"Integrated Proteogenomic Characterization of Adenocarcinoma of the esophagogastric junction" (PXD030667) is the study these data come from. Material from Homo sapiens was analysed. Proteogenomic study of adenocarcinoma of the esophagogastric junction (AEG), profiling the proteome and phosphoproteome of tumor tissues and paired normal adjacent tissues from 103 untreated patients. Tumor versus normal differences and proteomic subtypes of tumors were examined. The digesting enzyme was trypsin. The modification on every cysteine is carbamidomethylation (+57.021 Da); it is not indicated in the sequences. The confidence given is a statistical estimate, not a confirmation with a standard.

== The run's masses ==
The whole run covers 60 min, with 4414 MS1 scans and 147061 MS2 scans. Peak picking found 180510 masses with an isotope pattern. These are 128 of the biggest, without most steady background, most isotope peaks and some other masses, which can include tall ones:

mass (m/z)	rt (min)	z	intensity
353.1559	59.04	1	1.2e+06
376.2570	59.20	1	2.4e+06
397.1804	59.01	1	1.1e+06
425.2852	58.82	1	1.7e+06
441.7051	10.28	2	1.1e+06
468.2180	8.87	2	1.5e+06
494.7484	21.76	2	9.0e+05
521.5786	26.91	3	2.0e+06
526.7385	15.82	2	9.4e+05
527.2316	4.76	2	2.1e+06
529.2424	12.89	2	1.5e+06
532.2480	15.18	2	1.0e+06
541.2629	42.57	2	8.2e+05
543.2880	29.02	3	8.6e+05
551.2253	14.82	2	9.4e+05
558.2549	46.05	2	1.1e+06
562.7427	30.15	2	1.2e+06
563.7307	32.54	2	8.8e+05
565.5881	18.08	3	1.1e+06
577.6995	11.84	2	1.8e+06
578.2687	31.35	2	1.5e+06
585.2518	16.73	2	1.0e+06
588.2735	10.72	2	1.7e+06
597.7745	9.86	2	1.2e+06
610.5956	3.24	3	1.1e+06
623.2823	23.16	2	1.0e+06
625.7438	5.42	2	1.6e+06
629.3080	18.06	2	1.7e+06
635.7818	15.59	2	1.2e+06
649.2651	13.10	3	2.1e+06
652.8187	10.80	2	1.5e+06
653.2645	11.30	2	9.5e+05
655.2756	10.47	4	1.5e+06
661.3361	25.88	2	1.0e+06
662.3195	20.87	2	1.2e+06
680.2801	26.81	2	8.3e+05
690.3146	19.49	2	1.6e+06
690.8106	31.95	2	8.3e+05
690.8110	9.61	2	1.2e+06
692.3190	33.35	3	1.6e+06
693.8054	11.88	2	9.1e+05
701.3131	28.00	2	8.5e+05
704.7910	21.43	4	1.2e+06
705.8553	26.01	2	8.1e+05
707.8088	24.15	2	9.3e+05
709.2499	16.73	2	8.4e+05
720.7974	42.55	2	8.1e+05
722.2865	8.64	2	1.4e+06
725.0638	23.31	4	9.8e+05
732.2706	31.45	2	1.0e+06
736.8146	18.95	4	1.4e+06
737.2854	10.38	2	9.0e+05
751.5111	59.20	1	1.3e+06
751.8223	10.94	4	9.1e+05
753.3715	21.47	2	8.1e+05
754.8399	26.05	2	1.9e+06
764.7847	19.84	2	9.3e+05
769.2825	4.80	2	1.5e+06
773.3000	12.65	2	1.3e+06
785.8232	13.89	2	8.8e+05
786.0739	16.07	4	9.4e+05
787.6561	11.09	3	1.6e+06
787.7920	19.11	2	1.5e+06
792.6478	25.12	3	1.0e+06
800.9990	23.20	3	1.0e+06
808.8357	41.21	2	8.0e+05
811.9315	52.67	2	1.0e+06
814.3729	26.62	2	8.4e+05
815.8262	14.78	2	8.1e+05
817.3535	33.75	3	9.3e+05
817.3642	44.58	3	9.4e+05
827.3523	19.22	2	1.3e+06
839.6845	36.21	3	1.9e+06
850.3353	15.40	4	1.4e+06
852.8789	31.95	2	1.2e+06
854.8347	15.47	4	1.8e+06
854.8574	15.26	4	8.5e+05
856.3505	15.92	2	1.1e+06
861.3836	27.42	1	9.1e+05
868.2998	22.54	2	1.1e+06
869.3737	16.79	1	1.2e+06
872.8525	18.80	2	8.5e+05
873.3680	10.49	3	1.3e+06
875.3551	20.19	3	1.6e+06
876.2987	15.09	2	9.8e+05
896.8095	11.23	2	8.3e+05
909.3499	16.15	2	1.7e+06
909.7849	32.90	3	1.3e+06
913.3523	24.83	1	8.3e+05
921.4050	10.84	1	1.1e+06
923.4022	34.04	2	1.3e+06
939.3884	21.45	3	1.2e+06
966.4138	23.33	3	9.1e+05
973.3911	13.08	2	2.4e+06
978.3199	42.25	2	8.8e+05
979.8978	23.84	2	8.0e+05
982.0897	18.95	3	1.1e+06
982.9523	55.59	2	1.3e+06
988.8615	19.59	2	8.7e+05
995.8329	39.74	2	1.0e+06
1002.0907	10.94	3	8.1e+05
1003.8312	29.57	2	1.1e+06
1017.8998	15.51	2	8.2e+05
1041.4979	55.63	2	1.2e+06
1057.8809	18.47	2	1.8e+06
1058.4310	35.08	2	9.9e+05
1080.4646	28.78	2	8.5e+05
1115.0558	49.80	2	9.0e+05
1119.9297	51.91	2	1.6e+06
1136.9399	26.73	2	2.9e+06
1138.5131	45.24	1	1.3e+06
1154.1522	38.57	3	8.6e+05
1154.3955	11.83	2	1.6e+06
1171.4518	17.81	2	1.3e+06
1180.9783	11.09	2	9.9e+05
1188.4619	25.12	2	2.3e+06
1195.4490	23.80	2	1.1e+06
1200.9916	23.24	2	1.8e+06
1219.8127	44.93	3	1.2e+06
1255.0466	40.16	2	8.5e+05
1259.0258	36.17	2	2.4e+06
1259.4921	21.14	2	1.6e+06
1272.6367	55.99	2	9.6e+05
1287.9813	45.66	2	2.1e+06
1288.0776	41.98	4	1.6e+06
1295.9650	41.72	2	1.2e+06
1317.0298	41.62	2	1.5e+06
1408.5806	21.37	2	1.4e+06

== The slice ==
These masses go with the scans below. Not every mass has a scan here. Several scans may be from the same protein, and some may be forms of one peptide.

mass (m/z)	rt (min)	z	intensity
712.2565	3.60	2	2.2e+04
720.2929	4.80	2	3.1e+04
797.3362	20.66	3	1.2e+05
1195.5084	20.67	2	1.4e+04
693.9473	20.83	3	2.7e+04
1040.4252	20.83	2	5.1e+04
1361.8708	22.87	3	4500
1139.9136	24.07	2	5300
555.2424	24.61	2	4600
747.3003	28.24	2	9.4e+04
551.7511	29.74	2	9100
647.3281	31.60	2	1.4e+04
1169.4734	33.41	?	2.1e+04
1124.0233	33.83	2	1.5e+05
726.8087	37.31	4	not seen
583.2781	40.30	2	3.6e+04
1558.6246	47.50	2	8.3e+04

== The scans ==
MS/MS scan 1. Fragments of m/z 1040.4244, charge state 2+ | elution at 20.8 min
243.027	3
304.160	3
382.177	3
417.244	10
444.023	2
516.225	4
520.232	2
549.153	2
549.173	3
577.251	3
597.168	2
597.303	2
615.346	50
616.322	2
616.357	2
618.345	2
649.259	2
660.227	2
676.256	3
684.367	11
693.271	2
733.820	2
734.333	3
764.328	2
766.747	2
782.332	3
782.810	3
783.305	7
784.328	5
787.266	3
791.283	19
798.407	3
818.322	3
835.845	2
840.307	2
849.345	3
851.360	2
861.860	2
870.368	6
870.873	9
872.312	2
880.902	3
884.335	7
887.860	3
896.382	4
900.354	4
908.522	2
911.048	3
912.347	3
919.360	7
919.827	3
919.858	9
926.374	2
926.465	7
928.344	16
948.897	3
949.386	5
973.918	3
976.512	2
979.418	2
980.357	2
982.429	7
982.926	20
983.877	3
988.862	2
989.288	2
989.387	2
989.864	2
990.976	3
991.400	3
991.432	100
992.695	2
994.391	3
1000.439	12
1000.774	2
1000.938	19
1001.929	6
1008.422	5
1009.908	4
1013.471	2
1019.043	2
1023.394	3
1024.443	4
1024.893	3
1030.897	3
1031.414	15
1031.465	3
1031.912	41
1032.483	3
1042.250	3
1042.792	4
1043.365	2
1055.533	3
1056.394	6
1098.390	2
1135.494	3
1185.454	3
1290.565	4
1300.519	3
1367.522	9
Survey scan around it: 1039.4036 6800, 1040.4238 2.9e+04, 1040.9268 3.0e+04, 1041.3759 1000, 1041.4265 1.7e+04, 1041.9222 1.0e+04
Candidates:
1. LEASDCDHQQNS[+79.9663]PTLER (99%)
Identified fragments: {"precursor-H3PO4(2+)": 991.432, "y5": 615.346, "precursor-NH3(2+)": 1031.912, "b7": 791.283, "b8": 928.344, "precursor-H2O(2+)": 1031.414, "y6-H3PO4": 684.367, "y3": 417.244, "y15(2+) M+1": 919.858, "b12-H3PO4": 1367.522, "y15-H3PO4(2+) M+1": 870.873, "y15(2+)": 919.360, "b14-H3PO4(2+)": 783.305, "y8-H3PO4": 926.465, "b9": 1056.394, "y15-H3PO4(2+)": 870.368, "y8": 1024.443, "y7": 896.382, "b5": 516.225, "b6": 676.256, "y7-H3PO4": 798.407, "y6": 782.332, "y12(2+)": 782.810, "y2": 304.160, "y16(2+)": 983.877, "y12-H3PO4(2+)": 733.820, "y6-H2O": 764.328}

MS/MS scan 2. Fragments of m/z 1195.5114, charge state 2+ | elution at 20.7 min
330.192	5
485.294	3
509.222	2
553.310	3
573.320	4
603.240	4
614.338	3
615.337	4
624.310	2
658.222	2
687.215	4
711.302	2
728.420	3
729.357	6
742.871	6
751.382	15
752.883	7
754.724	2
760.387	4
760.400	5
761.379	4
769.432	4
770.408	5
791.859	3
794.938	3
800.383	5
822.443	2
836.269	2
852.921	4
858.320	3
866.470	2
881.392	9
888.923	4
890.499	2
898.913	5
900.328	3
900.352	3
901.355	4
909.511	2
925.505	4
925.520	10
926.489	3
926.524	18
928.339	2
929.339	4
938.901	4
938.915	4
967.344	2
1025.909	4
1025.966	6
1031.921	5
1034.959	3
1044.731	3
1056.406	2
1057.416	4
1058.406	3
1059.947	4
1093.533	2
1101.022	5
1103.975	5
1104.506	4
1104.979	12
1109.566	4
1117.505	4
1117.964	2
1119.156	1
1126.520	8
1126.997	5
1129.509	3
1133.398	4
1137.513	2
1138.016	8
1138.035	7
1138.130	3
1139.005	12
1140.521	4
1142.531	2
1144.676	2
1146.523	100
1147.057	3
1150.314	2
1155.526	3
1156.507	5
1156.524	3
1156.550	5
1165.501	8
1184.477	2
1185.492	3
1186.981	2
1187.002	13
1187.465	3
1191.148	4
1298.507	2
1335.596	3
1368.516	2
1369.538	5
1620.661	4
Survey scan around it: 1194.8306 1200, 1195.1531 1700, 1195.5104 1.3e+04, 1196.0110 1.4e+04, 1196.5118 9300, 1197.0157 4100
Against scan 1, this peptide measures about 310.17 Da heavier. The peaks in common include scan 1's b8 and b9. Shifted by that mass: scan 1's y2 to 614.338 (y5 here), y5 to 925.520 (y8 here).
Candidates:
1. LEASDCDHQQNS[+79.9663]PTLERPGR (85%)
Identified fragments: {"precursor-H3PO4(2+)": 1146.523, "y13-H3PO4(2+)": 751.382, "precursor-NH3(2+)": 1187.002, "y8": 925.520, "y13(2+)": 800.383, "y15-H3PO4(2+)": 888.923, "y4": 485.294, "y13-NH3(2+)": 791.859, "a8": 900.352, "y5": 614.338, "b9": 1056.406, "b8": 928.339, "b10": 1184.477, "b11": 1298.507}

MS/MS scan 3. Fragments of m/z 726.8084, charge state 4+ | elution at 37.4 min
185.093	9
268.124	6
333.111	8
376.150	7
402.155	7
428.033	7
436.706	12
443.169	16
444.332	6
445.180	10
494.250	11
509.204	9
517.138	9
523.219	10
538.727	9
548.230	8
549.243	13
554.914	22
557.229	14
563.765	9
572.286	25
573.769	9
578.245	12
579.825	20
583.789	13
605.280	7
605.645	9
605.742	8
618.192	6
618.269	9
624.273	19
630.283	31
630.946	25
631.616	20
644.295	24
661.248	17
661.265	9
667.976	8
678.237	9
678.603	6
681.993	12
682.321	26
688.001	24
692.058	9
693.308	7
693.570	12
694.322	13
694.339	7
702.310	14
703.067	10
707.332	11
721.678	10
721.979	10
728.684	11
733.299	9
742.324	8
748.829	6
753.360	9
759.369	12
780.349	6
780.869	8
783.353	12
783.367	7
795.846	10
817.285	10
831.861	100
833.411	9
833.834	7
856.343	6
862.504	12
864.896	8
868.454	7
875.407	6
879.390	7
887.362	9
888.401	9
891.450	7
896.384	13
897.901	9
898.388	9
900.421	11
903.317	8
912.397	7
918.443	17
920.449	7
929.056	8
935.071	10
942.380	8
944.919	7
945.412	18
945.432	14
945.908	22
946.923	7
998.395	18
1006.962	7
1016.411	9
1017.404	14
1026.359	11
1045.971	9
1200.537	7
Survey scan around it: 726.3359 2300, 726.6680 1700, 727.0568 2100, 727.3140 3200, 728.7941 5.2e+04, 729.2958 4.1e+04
Candidates:
1. TS[+79.9663]PDHPTSLPEPDYSEFQSHPYHR (80%)
2. T[+79.9663]SPDHPTSLPEPDYSEFQSHPYHR (15%)
Identified fragments, taking the likeliest candidate: {"y13(2+)": 831.861, "y15(3+)": 630.283, "y4": 572.286, "y10(2+)": 644.295, "y13(3+)": 554.914, "b9-H2O": 998.395, "b9-H3PO4": 918.443, "b8-H2O(2+)": 443.169, "precursor-H3PO4(4+)": 702.310, "b10(2+)": 557.229, "y14(2+)": 896.384, "y12(2+)": 783.353, "y23(3+)": 935.071, "b12-H2O(2+)": 661.265, "b9": 1016.411, "y16(3+)": 667.976, "b8": 903.317, "b10-H2O(2+)": 548.230, "y9": 1200.537, "y15(2+)": 944.919, "internal PDY": 376.150, "y22(3+)": 879.390, "b5": 618.192, "b3-H3PO4": 268.124}

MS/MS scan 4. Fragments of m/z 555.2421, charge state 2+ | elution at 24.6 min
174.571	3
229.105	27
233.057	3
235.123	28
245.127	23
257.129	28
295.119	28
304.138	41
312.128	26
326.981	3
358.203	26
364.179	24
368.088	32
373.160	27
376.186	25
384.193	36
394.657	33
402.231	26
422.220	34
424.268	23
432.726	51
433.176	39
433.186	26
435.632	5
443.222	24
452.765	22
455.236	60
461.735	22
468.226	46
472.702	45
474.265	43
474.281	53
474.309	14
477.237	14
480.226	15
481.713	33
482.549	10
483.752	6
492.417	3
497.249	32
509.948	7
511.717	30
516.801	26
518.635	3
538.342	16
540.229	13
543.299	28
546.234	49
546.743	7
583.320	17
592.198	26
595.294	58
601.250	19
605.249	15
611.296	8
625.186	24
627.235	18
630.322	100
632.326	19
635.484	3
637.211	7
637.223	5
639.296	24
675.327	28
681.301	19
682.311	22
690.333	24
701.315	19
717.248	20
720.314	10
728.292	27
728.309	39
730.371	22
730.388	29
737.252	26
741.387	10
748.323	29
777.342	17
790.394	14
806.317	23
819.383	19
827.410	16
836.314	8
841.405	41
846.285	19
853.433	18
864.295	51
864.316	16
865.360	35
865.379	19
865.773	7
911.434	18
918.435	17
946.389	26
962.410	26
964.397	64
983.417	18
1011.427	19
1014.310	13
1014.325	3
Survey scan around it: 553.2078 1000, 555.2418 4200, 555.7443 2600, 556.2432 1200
Candidates:
1. FPHSS[+79.9663]PMVK (70%)
2. FPHS[+79.9663]SPMVK (30%)
Identified fragments, taking the likeliest candidate: {"y6-H3PO4": 630.322, "y4": 474.281, "y8-H3PO4(2+)": 432.726, "precursor-H2O(2+)": 546.234, "y8-H2O(2+)": 472.702, "y6": 728.309, "y7-H3PO4(2+)": 384.193, "y7": 865.360, "y8(2+)": 481.713, "y5-H3PO4": 543.299, "y8": 962.410, "y7(2+)": 433.186, "b3-H2O": 364.179, "b2": 245.127, "internal PHSS[+79.9663]PM": 717.248, "b7-H2O": 846.285, "b7": 864.316, "a7": 836.314, "precursor-NH3(2+)": 546.743}

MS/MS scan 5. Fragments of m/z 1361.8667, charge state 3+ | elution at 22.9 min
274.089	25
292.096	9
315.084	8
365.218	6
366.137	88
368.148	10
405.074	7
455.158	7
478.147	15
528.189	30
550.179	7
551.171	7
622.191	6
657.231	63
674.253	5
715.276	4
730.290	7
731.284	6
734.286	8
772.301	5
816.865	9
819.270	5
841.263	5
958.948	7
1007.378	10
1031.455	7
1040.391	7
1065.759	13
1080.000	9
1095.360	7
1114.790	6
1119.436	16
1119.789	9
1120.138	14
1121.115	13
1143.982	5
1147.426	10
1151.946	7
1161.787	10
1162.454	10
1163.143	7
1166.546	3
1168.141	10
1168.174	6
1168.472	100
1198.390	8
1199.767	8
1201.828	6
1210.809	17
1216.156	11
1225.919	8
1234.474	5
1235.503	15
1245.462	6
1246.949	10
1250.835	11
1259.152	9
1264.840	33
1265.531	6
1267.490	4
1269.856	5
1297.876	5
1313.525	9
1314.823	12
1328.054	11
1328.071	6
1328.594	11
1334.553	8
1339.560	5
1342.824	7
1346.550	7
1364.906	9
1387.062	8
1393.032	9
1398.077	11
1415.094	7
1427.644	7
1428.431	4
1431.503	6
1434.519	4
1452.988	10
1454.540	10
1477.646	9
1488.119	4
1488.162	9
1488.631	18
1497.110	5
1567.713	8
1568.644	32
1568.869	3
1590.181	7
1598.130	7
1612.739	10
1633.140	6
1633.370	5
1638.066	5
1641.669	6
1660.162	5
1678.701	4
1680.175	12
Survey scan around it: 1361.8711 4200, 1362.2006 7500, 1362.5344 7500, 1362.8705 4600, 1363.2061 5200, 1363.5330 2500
Candidates: not identified

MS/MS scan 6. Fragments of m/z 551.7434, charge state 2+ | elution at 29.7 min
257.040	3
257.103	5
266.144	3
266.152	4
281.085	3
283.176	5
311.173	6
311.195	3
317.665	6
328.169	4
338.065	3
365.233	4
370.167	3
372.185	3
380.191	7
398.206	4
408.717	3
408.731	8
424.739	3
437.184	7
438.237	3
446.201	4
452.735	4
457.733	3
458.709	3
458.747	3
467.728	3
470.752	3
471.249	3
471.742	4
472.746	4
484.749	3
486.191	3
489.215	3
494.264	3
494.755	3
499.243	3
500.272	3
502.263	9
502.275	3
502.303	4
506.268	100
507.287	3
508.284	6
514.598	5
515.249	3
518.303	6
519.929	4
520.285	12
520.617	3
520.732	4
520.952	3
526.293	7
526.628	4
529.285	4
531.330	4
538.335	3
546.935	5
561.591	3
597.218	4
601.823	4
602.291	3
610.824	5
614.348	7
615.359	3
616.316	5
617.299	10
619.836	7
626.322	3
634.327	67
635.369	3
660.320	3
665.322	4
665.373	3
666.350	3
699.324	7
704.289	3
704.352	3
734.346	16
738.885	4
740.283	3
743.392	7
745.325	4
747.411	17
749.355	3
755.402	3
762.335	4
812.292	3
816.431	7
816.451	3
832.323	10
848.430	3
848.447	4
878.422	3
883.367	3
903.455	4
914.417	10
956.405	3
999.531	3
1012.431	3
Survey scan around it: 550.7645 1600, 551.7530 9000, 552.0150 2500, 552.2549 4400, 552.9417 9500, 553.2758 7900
Candidates:
1. TSS[+79.9663]IQPSFR (90%)
2. TS[+79.9663]SIQPSFR (5%)
Identified fragments, taking the likeliest candidate: {"y4": 506.268, "y5": 634.327, "y6": 747.411, "y5-NH3": 617.299, "y7": 914.417, "y7-H3PO4": 816.431, "y5(2+)": 317.665, "y5-H2O": 616.316, "y8-H3PO4": 903.455, "b5": 597.218, "y7-H3PO4(2+)": 408.717, "b5-H3PO4": 499.243}

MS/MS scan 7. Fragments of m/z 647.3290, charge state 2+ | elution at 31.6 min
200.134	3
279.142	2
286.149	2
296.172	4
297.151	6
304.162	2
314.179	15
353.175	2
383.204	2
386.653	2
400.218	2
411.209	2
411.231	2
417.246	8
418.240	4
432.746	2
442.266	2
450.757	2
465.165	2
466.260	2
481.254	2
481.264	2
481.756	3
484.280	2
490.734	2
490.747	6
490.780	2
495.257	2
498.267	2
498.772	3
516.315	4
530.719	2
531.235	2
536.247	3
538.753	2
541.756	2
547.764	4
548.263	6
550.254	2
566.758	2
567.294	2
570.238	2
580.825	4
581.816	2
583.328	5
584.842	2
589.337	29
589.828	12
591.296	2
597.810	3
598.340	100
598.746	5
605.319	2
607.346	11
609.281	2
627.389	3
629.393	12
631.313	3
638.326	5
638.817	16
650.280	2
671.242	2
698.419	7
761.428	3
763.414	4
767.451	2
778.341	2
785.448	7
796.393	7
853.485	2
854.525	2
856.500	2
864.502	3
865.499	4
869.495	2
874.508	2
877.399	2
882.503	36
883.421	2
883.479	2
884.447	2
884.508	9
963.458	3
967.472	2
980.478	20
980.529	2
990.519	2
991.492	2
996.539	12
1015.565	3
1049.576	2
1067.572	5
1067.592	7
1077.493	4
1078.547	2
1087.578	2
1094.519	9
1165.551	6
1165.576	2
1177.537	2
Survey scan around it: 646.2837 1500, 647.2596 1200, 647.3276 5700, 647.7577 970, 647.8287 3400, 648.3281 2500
Candidates:
1. KANPSS[+79.9663]LVLER (99%)
Identified fragments: {"precursor-H3PO4(2+)": 598.340, "y8-H3PO4": 882.503, "y8": 980.478, "precursor-NH3(2+)": 638.817, "b3": 314.179, "y9-H3PO4": 996.539, "y5": 629.393, "y9": 1094.519, "y3": 417.246, "y7-H3PO4": 785.448, "y6-H3PO4": 698.419, "y10-H3PO4": 1067.592, "y6": 796.393, "y10": 1165.551, "y8(2+)": 490.747, "b3-NH3": 297.151, "precursor-H2O(2+)": 638.326, "b3-H2O": 296.172, "y4": 516.315, "y9-NH3": 1077.493, "y9(2+)": 547.764, "y9-H3PO4(2+)": 498.772, "y8-NH3": 963.458, "y7": 883.421, "y2-H2O": 286.149, "y2": 304.162, "b6-H3PO4": 567.294, "y3-NH3": 400.218, "b4": 411.231, "b9": 990.519, "b5": 498.267, "b7": 778.341, "y9-H2O(2+)": 538.753}

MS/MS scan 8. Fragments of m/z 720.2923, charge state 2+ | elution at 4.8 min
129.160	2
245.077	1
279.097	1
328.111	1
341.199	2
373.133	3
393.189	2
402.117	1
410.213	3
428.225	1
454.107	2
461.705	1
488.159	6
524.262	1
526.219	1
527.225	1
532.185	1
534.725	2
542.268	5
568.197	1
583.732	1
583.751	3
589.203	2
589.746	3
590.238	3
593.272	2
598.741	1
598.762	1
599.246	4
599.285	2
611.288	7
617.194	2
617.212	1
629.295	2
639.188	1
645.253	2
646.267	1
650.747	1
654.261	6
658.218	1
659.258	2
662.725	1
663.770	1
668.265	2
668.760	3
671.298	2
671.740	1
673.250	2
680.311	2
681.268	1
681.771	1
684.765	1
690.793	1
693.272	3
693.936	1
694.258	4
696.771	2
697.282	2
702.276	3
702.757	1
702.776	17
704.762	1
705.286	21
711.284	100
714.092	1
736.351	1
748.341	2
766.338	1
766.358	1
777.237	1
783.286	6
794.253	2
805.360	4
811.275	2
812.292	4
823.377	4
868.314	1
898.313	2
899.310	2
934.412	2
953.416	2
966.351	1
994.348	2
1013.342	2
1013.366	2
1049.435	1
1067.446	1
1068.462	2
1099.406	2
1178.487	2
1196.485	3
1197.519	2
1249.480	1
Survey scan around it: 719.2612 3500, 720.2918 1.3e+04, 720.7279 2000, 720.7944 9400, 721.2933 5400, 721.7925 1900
Candidates:
1. NEEDEGHSNSS[-18.0106]PR (70%)
2. NEEDEGHSNS[-18.0106]SPR (15%)
Identified fragments, taking the likeliest candidate: {"precursor-H2O(2+)": 711.284, "y6-H2O": 611.288, "b4": 488.159, "y12-H2O(2+)": 654.261, "a7": 783.286, "y5": 542.268, "y8": 823.377, "y8-H2O": 805.360, "y4-H2O": 410.213, "y11-H2O(2+)": 589.746, "b3": 373.133, "y11": 1196.485, "y11-NH3(2+)": 590.238, "y3": 341.199, "y6": 629.295, "b7": 811.275, "b9-H2O": 994.348, "y7-H2O": 748.341, "y11-H2O": 1178.487, "b8 M+1": 899.310, "b8": 898.313, "a5": 589.203, "b10": 1099.406, "b7-NH3": 794.253, "y9-H2O": 934.412, "y11(2+)": 598.741, "internal ED": 245.077, "y10": 1067.446, "y4": 428.225, "y7": 766.358, "b5": 617.212, "y10-H2O": 1049.435, "y5-H2O": 524.262}

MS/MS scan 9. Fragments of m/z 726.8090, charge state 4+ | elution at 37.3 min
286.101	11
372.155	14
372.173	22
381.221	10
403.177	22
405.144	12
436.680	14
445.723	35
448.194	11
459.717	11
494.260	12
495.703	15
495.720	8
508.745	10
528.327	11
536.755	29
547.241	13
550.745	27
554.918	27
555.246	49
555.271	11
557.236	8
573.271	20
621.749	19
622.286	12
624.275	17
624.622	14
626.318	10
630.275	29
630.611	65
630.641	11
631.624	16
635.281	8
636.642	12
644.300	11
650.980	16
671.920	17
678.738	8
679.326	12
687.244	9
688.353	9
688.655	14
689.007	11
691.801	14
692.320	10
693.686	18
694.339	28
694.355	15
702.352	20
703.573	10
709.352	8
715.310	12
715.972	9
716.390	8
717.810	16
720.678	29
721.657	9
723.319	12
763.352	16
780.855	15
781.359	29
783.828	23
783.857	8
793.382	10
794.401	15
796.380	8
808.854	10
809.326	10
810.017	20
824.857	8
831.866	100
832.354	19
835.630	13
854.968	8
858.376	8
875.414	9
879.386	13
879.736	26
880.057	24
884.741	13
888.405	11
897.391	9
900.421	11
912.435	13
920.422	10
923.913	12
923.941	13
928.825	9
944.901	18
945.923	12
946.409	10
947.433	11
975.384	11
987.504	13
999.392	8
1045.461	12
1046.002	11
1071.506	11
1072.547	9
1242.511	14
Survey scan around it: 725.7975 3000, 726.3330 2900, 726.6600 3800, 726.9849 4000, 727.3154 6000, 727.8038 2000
Candidates:
1. TS[+79.9663]PDHPTSLPEPDYSEFQSHPYHR (50%)
2. TSPDHPTS[+79.9663]LPEPDYSEFQSHPYHR (15%)
3. T[+79.9663]SPDHPTSLPEPDYSEFQSHPYHR (10%)
4. TSPDHPT[+79.9663]SLPEPDYSEFQSHPYHR (10%)
Identified fragments, taking the likeliest candidate: {"y13(2+)": 831.866, "y15(3+)": 630.275, "y13(3+)": 554.918, "b8-H3PO4(2+)": 403.177, "b11(2+)": 621.749, "y15(2+)": 944.901, "b11": 1242.511, "y22(3+)": 879.386, "y8": 1071.506, "b9-H3PO4(2+)": 459.717, "y10(2+)": 644.300, "y4-NH3": 555.271, "y5-NH3": 692.320, "b14(2+)": 809.326, "b10(2+)": 557.236, "y10-H2O(2+)": 635.281, "y6": 796.380, "y5": 709.352}

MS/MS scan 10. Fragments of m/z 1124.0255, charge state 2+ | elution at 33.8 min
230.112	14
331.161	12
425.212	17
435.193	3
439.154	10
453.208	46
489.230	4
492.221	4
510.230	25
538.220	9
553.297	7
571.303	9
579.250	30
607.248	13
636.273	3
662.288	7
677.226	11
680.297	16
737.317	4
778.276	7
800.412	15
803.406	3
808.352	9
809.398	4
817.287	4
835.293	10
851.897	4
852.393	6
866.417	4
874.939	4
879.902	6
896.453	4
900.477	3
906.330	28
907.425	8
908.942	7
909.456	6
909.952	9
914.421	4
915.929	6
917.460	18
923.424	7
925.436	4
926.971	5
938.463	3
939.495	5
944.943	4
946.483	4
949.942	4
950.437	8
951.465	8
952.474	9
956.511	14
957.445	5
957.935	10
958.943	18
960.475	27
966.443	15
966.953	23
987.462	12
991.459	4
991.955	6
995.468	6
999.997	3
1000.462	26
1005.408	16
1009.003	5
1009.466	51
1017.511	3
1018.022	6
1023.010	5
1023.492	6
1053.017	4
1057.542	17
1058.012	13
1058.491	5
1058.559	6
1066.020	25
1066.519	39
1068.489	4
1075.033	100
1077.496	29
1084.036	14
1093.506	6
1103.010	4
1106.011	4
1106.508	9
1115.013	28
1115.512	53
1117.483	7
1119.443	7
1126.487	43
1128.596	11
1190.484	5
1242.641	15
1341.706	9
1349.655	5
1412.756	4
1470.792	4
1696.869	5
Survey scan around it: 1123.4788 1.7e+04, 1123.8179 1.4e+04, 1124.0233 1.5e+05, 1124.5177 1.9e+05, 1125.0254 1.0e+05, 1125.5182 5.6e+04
Candidates: no reliable match

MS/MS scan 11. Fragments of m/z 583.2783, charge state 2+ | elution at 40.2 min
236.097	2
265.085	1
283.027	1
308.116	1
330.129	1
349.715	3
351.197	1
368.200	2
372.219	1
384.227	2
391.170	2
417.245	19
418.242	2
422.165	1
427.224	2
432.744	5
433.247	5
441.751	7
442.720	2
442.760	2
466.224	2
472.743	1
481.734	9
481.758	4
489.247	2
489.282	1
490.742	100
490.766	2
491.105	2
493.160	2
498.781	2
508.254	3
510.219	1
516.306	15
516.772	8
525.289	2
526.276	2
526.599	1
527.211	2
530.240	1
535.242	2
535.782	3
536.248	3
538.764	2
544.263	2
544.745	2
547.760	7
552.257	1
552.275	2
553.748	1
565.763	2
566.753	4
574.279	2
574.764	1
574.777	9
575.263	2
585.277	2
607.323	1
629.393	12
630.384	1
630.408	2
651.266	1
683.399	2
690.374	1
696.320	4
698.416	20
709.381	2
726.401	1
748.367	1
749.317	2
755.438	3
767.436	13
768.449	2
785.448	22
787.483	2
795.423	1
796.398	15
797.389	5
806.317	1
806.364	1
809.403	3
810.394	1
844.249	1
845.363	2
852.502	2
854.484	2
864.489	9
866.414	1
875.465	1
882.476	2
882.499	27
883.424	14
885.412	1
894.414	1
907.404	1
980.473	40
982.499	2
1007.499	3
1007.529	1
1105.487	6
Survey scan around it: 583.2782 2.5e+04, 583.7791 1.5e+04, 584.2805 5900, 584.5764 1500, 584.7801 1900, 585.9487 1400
Compared with scan 7, the neutral mass is about 128.10 Da lighter. The peaks in common include that scan's y3, y4, y5, y6, y7, y8, y8(2+) and y9(2+).
Candidates:
1. ANPSS[+79.9663]LVLER (98%)
Identified fragments: {"y8(2+)": 490.742, "y8": 980.473, "y8-H3PO4": 882.499, "y7-H3PO4": 785.448, "y6-H3PO4": 698.416, "y3": 417.245, "y4": 516.306, "y6": 796.398, "y7": 883.424, "y5": 629.393, "precursor-NH3(2+)": 574.777, "y8-H2O(2+)": 481.734, "y9(2+)": 547.760, "y8-H3PO4(2+)": 441.751, "y6-H3PO4(2+)": 349.715, "y9-H2O(2+)": 538.764, "b7": 749.317, "b8-NH3": 845.363, "y9-H3PO4(2+)": 498.781, "b6-H3PO4": 552.275, "precursor-H2O(2+)": 574.279}

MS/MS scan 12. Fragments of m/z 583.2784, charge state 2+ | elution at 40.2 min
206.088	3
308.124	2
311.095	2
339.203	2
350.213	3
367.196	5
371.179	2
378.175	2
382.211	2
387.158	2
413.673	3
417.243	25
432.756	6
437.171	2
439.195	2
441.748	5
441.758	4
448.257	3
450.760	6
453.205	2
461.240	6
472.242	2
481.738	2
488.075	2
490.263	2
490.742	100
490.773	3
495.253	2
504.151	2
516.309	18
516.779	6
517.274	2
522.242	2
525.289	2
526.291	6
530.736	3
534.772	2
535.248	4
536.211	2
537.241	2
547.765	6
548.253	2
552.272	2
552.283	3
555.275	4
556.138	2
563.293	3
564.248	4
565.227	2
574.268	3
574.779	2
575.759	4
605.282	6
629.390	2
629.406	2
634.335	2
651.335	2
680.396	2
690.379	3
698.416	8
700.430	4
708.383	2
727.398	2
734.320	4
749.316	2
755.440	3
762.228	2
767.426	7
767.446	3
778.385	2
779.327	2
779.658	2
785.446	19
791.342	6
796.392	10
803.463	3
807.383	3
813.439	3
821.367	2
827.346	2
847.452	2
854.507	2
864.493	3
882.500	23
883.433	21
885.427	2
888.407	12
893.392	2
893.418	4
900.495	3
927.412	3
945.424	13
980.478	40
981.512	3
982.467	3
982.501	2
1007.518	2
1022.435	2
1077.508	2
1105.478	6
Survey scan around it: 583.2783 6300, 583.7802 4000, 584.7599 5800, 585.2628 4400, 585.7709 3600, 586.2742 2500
The same precursor as scan 11 and at about the same time. The peaks in common include that scan's y3, y4, y5, y6, y7, y8, y8(2+) and y9(2+).
Candidates:
1. ANPSS[+79.9663]LVLER (99%)
Identified fragments: {"y8(2+)": 490.742, "y8": 980.478, "y3": 417.243, "y8-H3PO4": 882.500, "y7": 883.433, "y7-H3PO4": 785.446, "y4": 516.309, "y6": 796.392, "y6-H3PO4": 698.416, "y9(2+)": 547.765, "y8-H3PO4(2+)": 441.758, "precursor-H2O(2+)": 574.268, "b6-H3PO4": 552.283, "y9-NH3": 1077.508, "precursor-NH3(2+)": 574.779, "b7-H3PO4": 651.335, "y5": 629.406, "y6-H2O": 778.385, "y8-H2O(2+)": 481.738, "b5-H3PO4": 439.195, "b7": 749.316}

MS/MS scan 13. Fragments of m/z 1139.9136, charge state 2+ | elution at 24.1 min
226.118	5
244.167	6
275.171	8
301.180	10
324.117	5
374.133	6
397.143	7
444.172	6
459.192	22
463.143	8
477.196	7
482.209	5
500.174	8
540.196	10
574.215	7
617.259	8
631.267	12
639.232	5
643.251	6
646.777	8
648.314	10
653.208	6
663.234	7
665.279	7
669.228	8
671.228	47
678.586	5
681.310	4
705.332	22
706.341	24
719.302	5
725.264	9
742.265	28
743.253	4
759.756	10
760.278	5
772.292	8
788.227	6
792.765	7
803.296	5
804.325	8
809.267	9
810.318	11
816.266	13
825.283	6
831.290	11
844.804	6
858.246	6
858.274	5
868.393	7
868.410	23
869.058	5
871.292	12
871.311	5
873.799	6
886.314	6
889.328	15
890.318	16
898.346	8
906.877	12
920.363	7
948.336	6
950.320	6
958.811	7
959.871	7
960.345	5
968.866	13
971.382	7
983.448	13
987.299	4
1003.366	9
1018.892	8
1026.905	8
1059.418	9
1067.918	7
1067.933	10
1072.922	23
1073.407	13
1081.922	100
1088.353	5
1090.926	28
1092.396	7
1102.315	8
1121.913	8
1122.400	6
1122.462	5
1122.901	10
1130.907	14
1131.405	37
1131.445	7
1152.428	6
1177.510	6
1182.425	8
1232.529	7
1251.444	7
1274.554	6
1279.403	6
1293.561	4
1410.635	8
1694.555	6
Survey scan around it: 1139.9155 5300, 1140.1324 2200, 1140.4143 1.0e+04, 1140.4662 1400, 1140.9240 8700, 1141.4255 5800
Candidates:
1. EPDYS[+79.9663]DAENGHDYGSSETPK with an M+1 precursor (90%)
Identified fragments: {"precursor-NH3(2+) M+1": 1131.405, "y7 M+1": 706.341, "y8": 868.410, "y7": 705.332, "b8-H3PO4": 889.328, "precursor-NH3(2+)": 1130.907, "y17(2+)": 968.866, "y9": 983.448, "y6": 648.314, "b9-H3PO4": 1003.366, "y17-H2O(2+)": 959.871, "b5-H3PO4": 574.215, "b17-NH3(2+)": 958.811, "y2": 244.167, "y11": 1177.510, "b7": 858.246, "y17-NH3(2+)": 960.345, "b3-H2O": 324.117, "b7-H3PO4": 760.278, "b8": 987.299}

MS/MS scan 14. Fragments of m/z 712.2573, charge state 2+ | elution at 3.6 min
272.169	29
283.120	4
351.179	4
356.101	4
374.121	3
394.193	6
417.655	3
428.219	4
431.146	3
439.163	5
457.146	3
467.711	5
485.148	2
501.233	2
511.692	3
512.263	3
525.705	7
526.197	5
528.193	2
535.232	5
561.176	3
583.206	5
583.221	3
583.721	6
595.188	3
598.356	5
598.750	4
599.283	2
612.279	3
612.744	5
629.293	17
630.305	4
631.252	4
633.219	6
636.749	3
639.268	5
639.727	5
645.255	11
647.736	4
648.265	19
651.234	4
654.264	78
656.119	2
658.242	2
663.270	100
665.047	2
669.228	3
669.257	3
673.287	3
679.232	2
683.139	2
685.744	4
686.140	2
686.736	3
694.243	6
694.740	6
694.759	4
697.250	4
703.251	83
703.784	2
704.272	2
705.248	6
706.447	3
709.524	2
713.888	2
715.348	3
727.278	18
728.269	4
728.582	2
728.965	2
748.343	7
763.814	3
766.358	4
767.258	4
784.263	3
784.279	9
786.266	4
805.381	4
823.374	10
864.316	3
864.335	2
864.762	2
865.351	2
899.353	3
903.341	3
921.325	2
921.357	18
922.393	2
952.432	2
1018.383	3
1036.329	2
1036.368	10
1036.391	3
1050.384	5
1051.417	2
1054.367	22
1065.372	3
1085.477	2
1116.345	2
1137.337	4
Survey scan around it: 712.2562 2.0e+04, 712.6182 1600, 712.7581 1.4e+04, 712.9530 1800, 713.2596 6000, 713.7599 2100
Candidates:
1. EEDEGHSNSS[+79.9663]PR (95%)
2. EEDEGHSNS[+79.9663]SPR (5%)
Identified fragments, taking the likeliest candidate: {"precursor-H3PO4(2+)": 663.270, "precursor-H2O(2+)": 703.251, "y2": 272.169, "b10-H3PO4": 1054.367, "y6": 727.278, "y8": 921.357, "y6-H3PO4": 629.293, "y8-H3PO4": 823.374, "b7": 784.279, "y9(2+)": 525.705, "y3": 439.163, "y4": 526.197, "y9": 1050.384, "y4-H3PO4": 428.219, "y11-H3PO4(2+)": 598.750, "b6": 697.250, "y7-H3PO4": 766.358, "y11(2+)": 647.736, "y8-H2O": 903.341, "y10(2+)": 583.221, "b3": 374.121, "y9-H3PO4": 952.432, "y7": 864.335, "b6-H2O": 679.232, "b4-H2O": 485.148}

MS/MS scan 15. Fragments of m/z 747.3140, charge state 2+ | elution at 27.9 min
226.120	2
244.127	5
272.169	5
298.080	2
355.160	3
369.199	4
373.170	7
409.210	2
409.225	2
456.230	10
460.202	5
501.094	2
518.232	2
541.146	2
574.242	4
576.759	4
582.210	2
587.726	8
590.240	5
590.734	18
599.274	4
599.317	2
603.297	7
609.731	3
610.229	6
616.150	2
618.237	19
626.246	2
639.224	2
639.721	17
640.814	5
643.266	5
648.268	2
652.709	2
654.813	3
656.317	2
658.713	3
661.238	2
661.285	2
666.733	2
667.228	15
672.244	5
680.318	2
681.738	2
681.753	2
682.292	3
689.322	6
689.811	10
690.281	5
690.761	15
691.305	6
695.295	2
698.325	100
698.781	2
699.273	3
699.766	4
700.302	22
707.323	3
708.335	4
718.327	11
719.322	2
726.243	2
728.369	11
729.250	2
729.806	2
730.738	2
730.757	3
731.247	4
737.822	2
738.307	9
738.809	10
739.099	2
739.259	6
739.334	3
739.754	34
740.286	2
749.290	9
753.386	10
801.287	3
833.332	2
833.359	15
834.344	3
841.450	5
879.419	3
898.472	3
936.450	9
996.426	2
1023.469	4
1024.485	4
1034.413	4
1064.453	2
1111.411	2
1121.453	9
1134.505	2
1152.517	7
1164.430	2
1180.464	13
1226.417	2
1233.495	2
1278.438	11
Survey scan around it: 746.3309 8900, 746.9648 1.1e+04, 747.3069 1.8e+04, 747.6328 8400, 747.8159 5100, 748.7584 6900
Candidates:
1. DKESGGS[+79.9663]GSSLFSR (70%)
2. DKESGGSGSS[+79.9663]LFSR (15%)
3. DKESGGSGS[+79.9663]SLFSR (10%)
Identified fragments, taking the likeliest candidate: {"precursor-H3PO4(2+)": 698.325, "b8-H3PO4": 700.302, "y7": 753.386, "y13(2+)": 689.811, "precursor-NH3(2+)": 738.809, "y11": 1121.453, "y10-H3PO4": 936.450, "precursor-H2O(2+)": 738.307, "b3": 373.170, "y12-H3PO4": 1152.517, "y13-H3PO4(2+)": 640.814, "b2": 244.127, "b7-H3PO4": 643.266, "b4": 460.202, "b6": 574.242, "y11-H3PO4": 1023.469, "y12-H3PO4(2+)": 576.759, "y10": 1034.413, "y9-H3PO4": 879.419, "b3-H2O": 355.160, "y12-NH3": 1233.495, "b2-H2O": 226.120, "y3": 409.225, "b12-H3PO4": 1134.505}

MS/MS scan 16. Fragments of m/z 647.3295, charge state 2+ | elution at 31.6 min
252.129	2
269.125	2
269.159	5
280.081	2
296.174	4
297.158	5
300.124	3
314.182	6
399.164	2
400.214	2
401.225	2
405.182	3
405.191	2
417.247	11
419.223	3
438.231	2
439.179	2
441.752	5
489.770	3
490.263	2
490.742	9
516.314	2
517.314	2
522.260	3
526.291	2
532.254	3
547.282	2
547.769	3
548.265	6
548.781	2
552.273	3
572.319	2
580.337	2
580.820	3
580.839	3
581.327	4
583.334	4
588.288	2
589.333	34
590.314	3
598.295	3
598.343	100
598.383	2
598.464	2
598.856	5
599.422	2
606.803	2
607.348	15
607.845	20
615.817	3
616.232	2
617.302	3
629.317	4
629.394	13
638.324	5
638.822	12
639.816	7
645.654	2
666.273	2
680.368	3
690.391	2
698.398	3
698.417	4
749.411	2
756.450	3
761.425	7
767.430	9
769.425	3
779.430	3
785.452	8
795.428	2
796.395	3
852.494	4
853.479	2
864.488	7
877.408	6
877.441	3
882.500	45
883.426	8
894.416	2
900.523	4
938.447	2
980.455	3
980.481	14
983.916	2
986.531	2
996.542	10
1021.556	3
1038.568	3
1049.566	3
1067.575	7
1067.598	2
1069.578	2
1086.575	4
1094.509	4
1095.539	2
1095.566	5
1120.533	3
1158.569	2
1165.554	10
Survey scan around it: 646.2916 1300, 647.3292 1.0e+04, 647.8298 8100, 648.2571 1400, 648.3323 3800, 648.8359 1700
Same precursor as scan 7 and at about the same time. The peaks in common include scan 7's y5, y6, y7, y8, y8(2+), y9, y9(2+) and y10.
Candidates:
1. KANPSS[+79.9663]LVLER (98%)
Identified fragments: {"precursor-H3PO4(2+)": 598.343, "y8-H3PO4": 882.500, "y8": 980.481, "y5": 629.394, "precursor-NH3(2+)": 638.822, "y3": 417.247, "y9-H3PO4": 996.542, "y10": 1165.554, "y8(2+)": 490.742, "y7-H3PO4": 785.452, "y7": 883.426, "y10-H3PO4": 1067.575, "b8": 877.408, "b3": 314.182, "precursor-H2O(2+)": 638.324, "y8-H3PO4(2+)": 441.752, "b3-NH3": 297.158, "y6-H3PO4": 698.417, "y9": 1094.509, "b3-H2O": 296.174, "b10-H3PO4": 1021.556, "y6": 796.395, "b8-H3PO4": 779.430, "y9(2+)": 547.769, "b7-H3PO4": 680.368, "y4": 516.314, "y3-NH3": 400.214}

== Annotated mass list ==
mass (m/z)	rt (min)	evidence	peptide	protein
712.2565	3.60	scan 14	EEDEGHSNSS[+79.9663]PR (site uncertain)	HNRNPD
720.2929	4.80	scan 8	NEEDEGHSNSS[-18.0106]PR (site uncertain)	HNRNPD
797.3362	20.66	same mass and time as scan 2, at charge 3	LEASDCDHQQNS[+79.9663]PTLERPGR	NMNAT1
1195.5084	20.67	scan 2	LEASDCDHQQNS[+79.9663]PTLERPGR	NMNAT1
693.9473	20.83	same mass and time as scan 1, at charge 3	LEASDCDHQQNS[+79.9663]PTLER	NMNAT1
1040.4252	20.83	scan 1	LEASDCDHQQNS[+79.9663]PTLER	NMNAT1
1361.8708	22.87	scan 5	no label	-
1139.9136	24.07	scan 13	EPDYS[+79.9663]DAENGHDYGSSETPK with an M+1 precursor	TMC5
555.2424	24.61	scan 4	FPHSS[+79.9663]PMVK (site uncertain)	DGKB
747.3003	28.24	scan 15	DKESGGS[+79.9663]GSSLFSR (site uncertain)	SLC16A10
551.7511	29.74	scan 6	TSS[+79.9663]IQPSFR (site uncertain)	TMC5
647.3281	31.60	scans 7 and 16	KANPSS[+79.9663]LVLER	TMC5
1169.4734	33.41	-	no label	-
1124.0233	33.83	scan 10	no label	-
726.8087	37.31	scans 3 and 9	TS[+79.9663]PDHPTSLPEPDYSEFQSHPYHR (site uncertain)	TMC5
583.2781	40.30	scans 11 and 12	ANPSS[+79.9663]LVLER	TMC5
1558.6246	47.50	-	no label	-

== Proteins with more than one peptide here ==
- Scans 1 and 2: 2 peptides of Nicotinamide/nicotinic acid mononucleotide adenylyltransferase 1 (NMNAT1, Q9HAN9). These scans cover residues 106-125 of its 279 residues.
- Scans 3, 6, 7, 9, 11, 12, 13 and 16: 5 peptides of Transmembrane channel-like protein 5 (TMC5, Q6UXY8). These scans cover residues 97-120, 240-259, 268-276 and 963-973 of its 1006 residues.
- Scans 8 and 14: 2 peptides of Heterogeneous nuclear ribonucleoprotein D0 (HNRNPD, Q14103). These scans cover residues 73-85 of its 355 residues.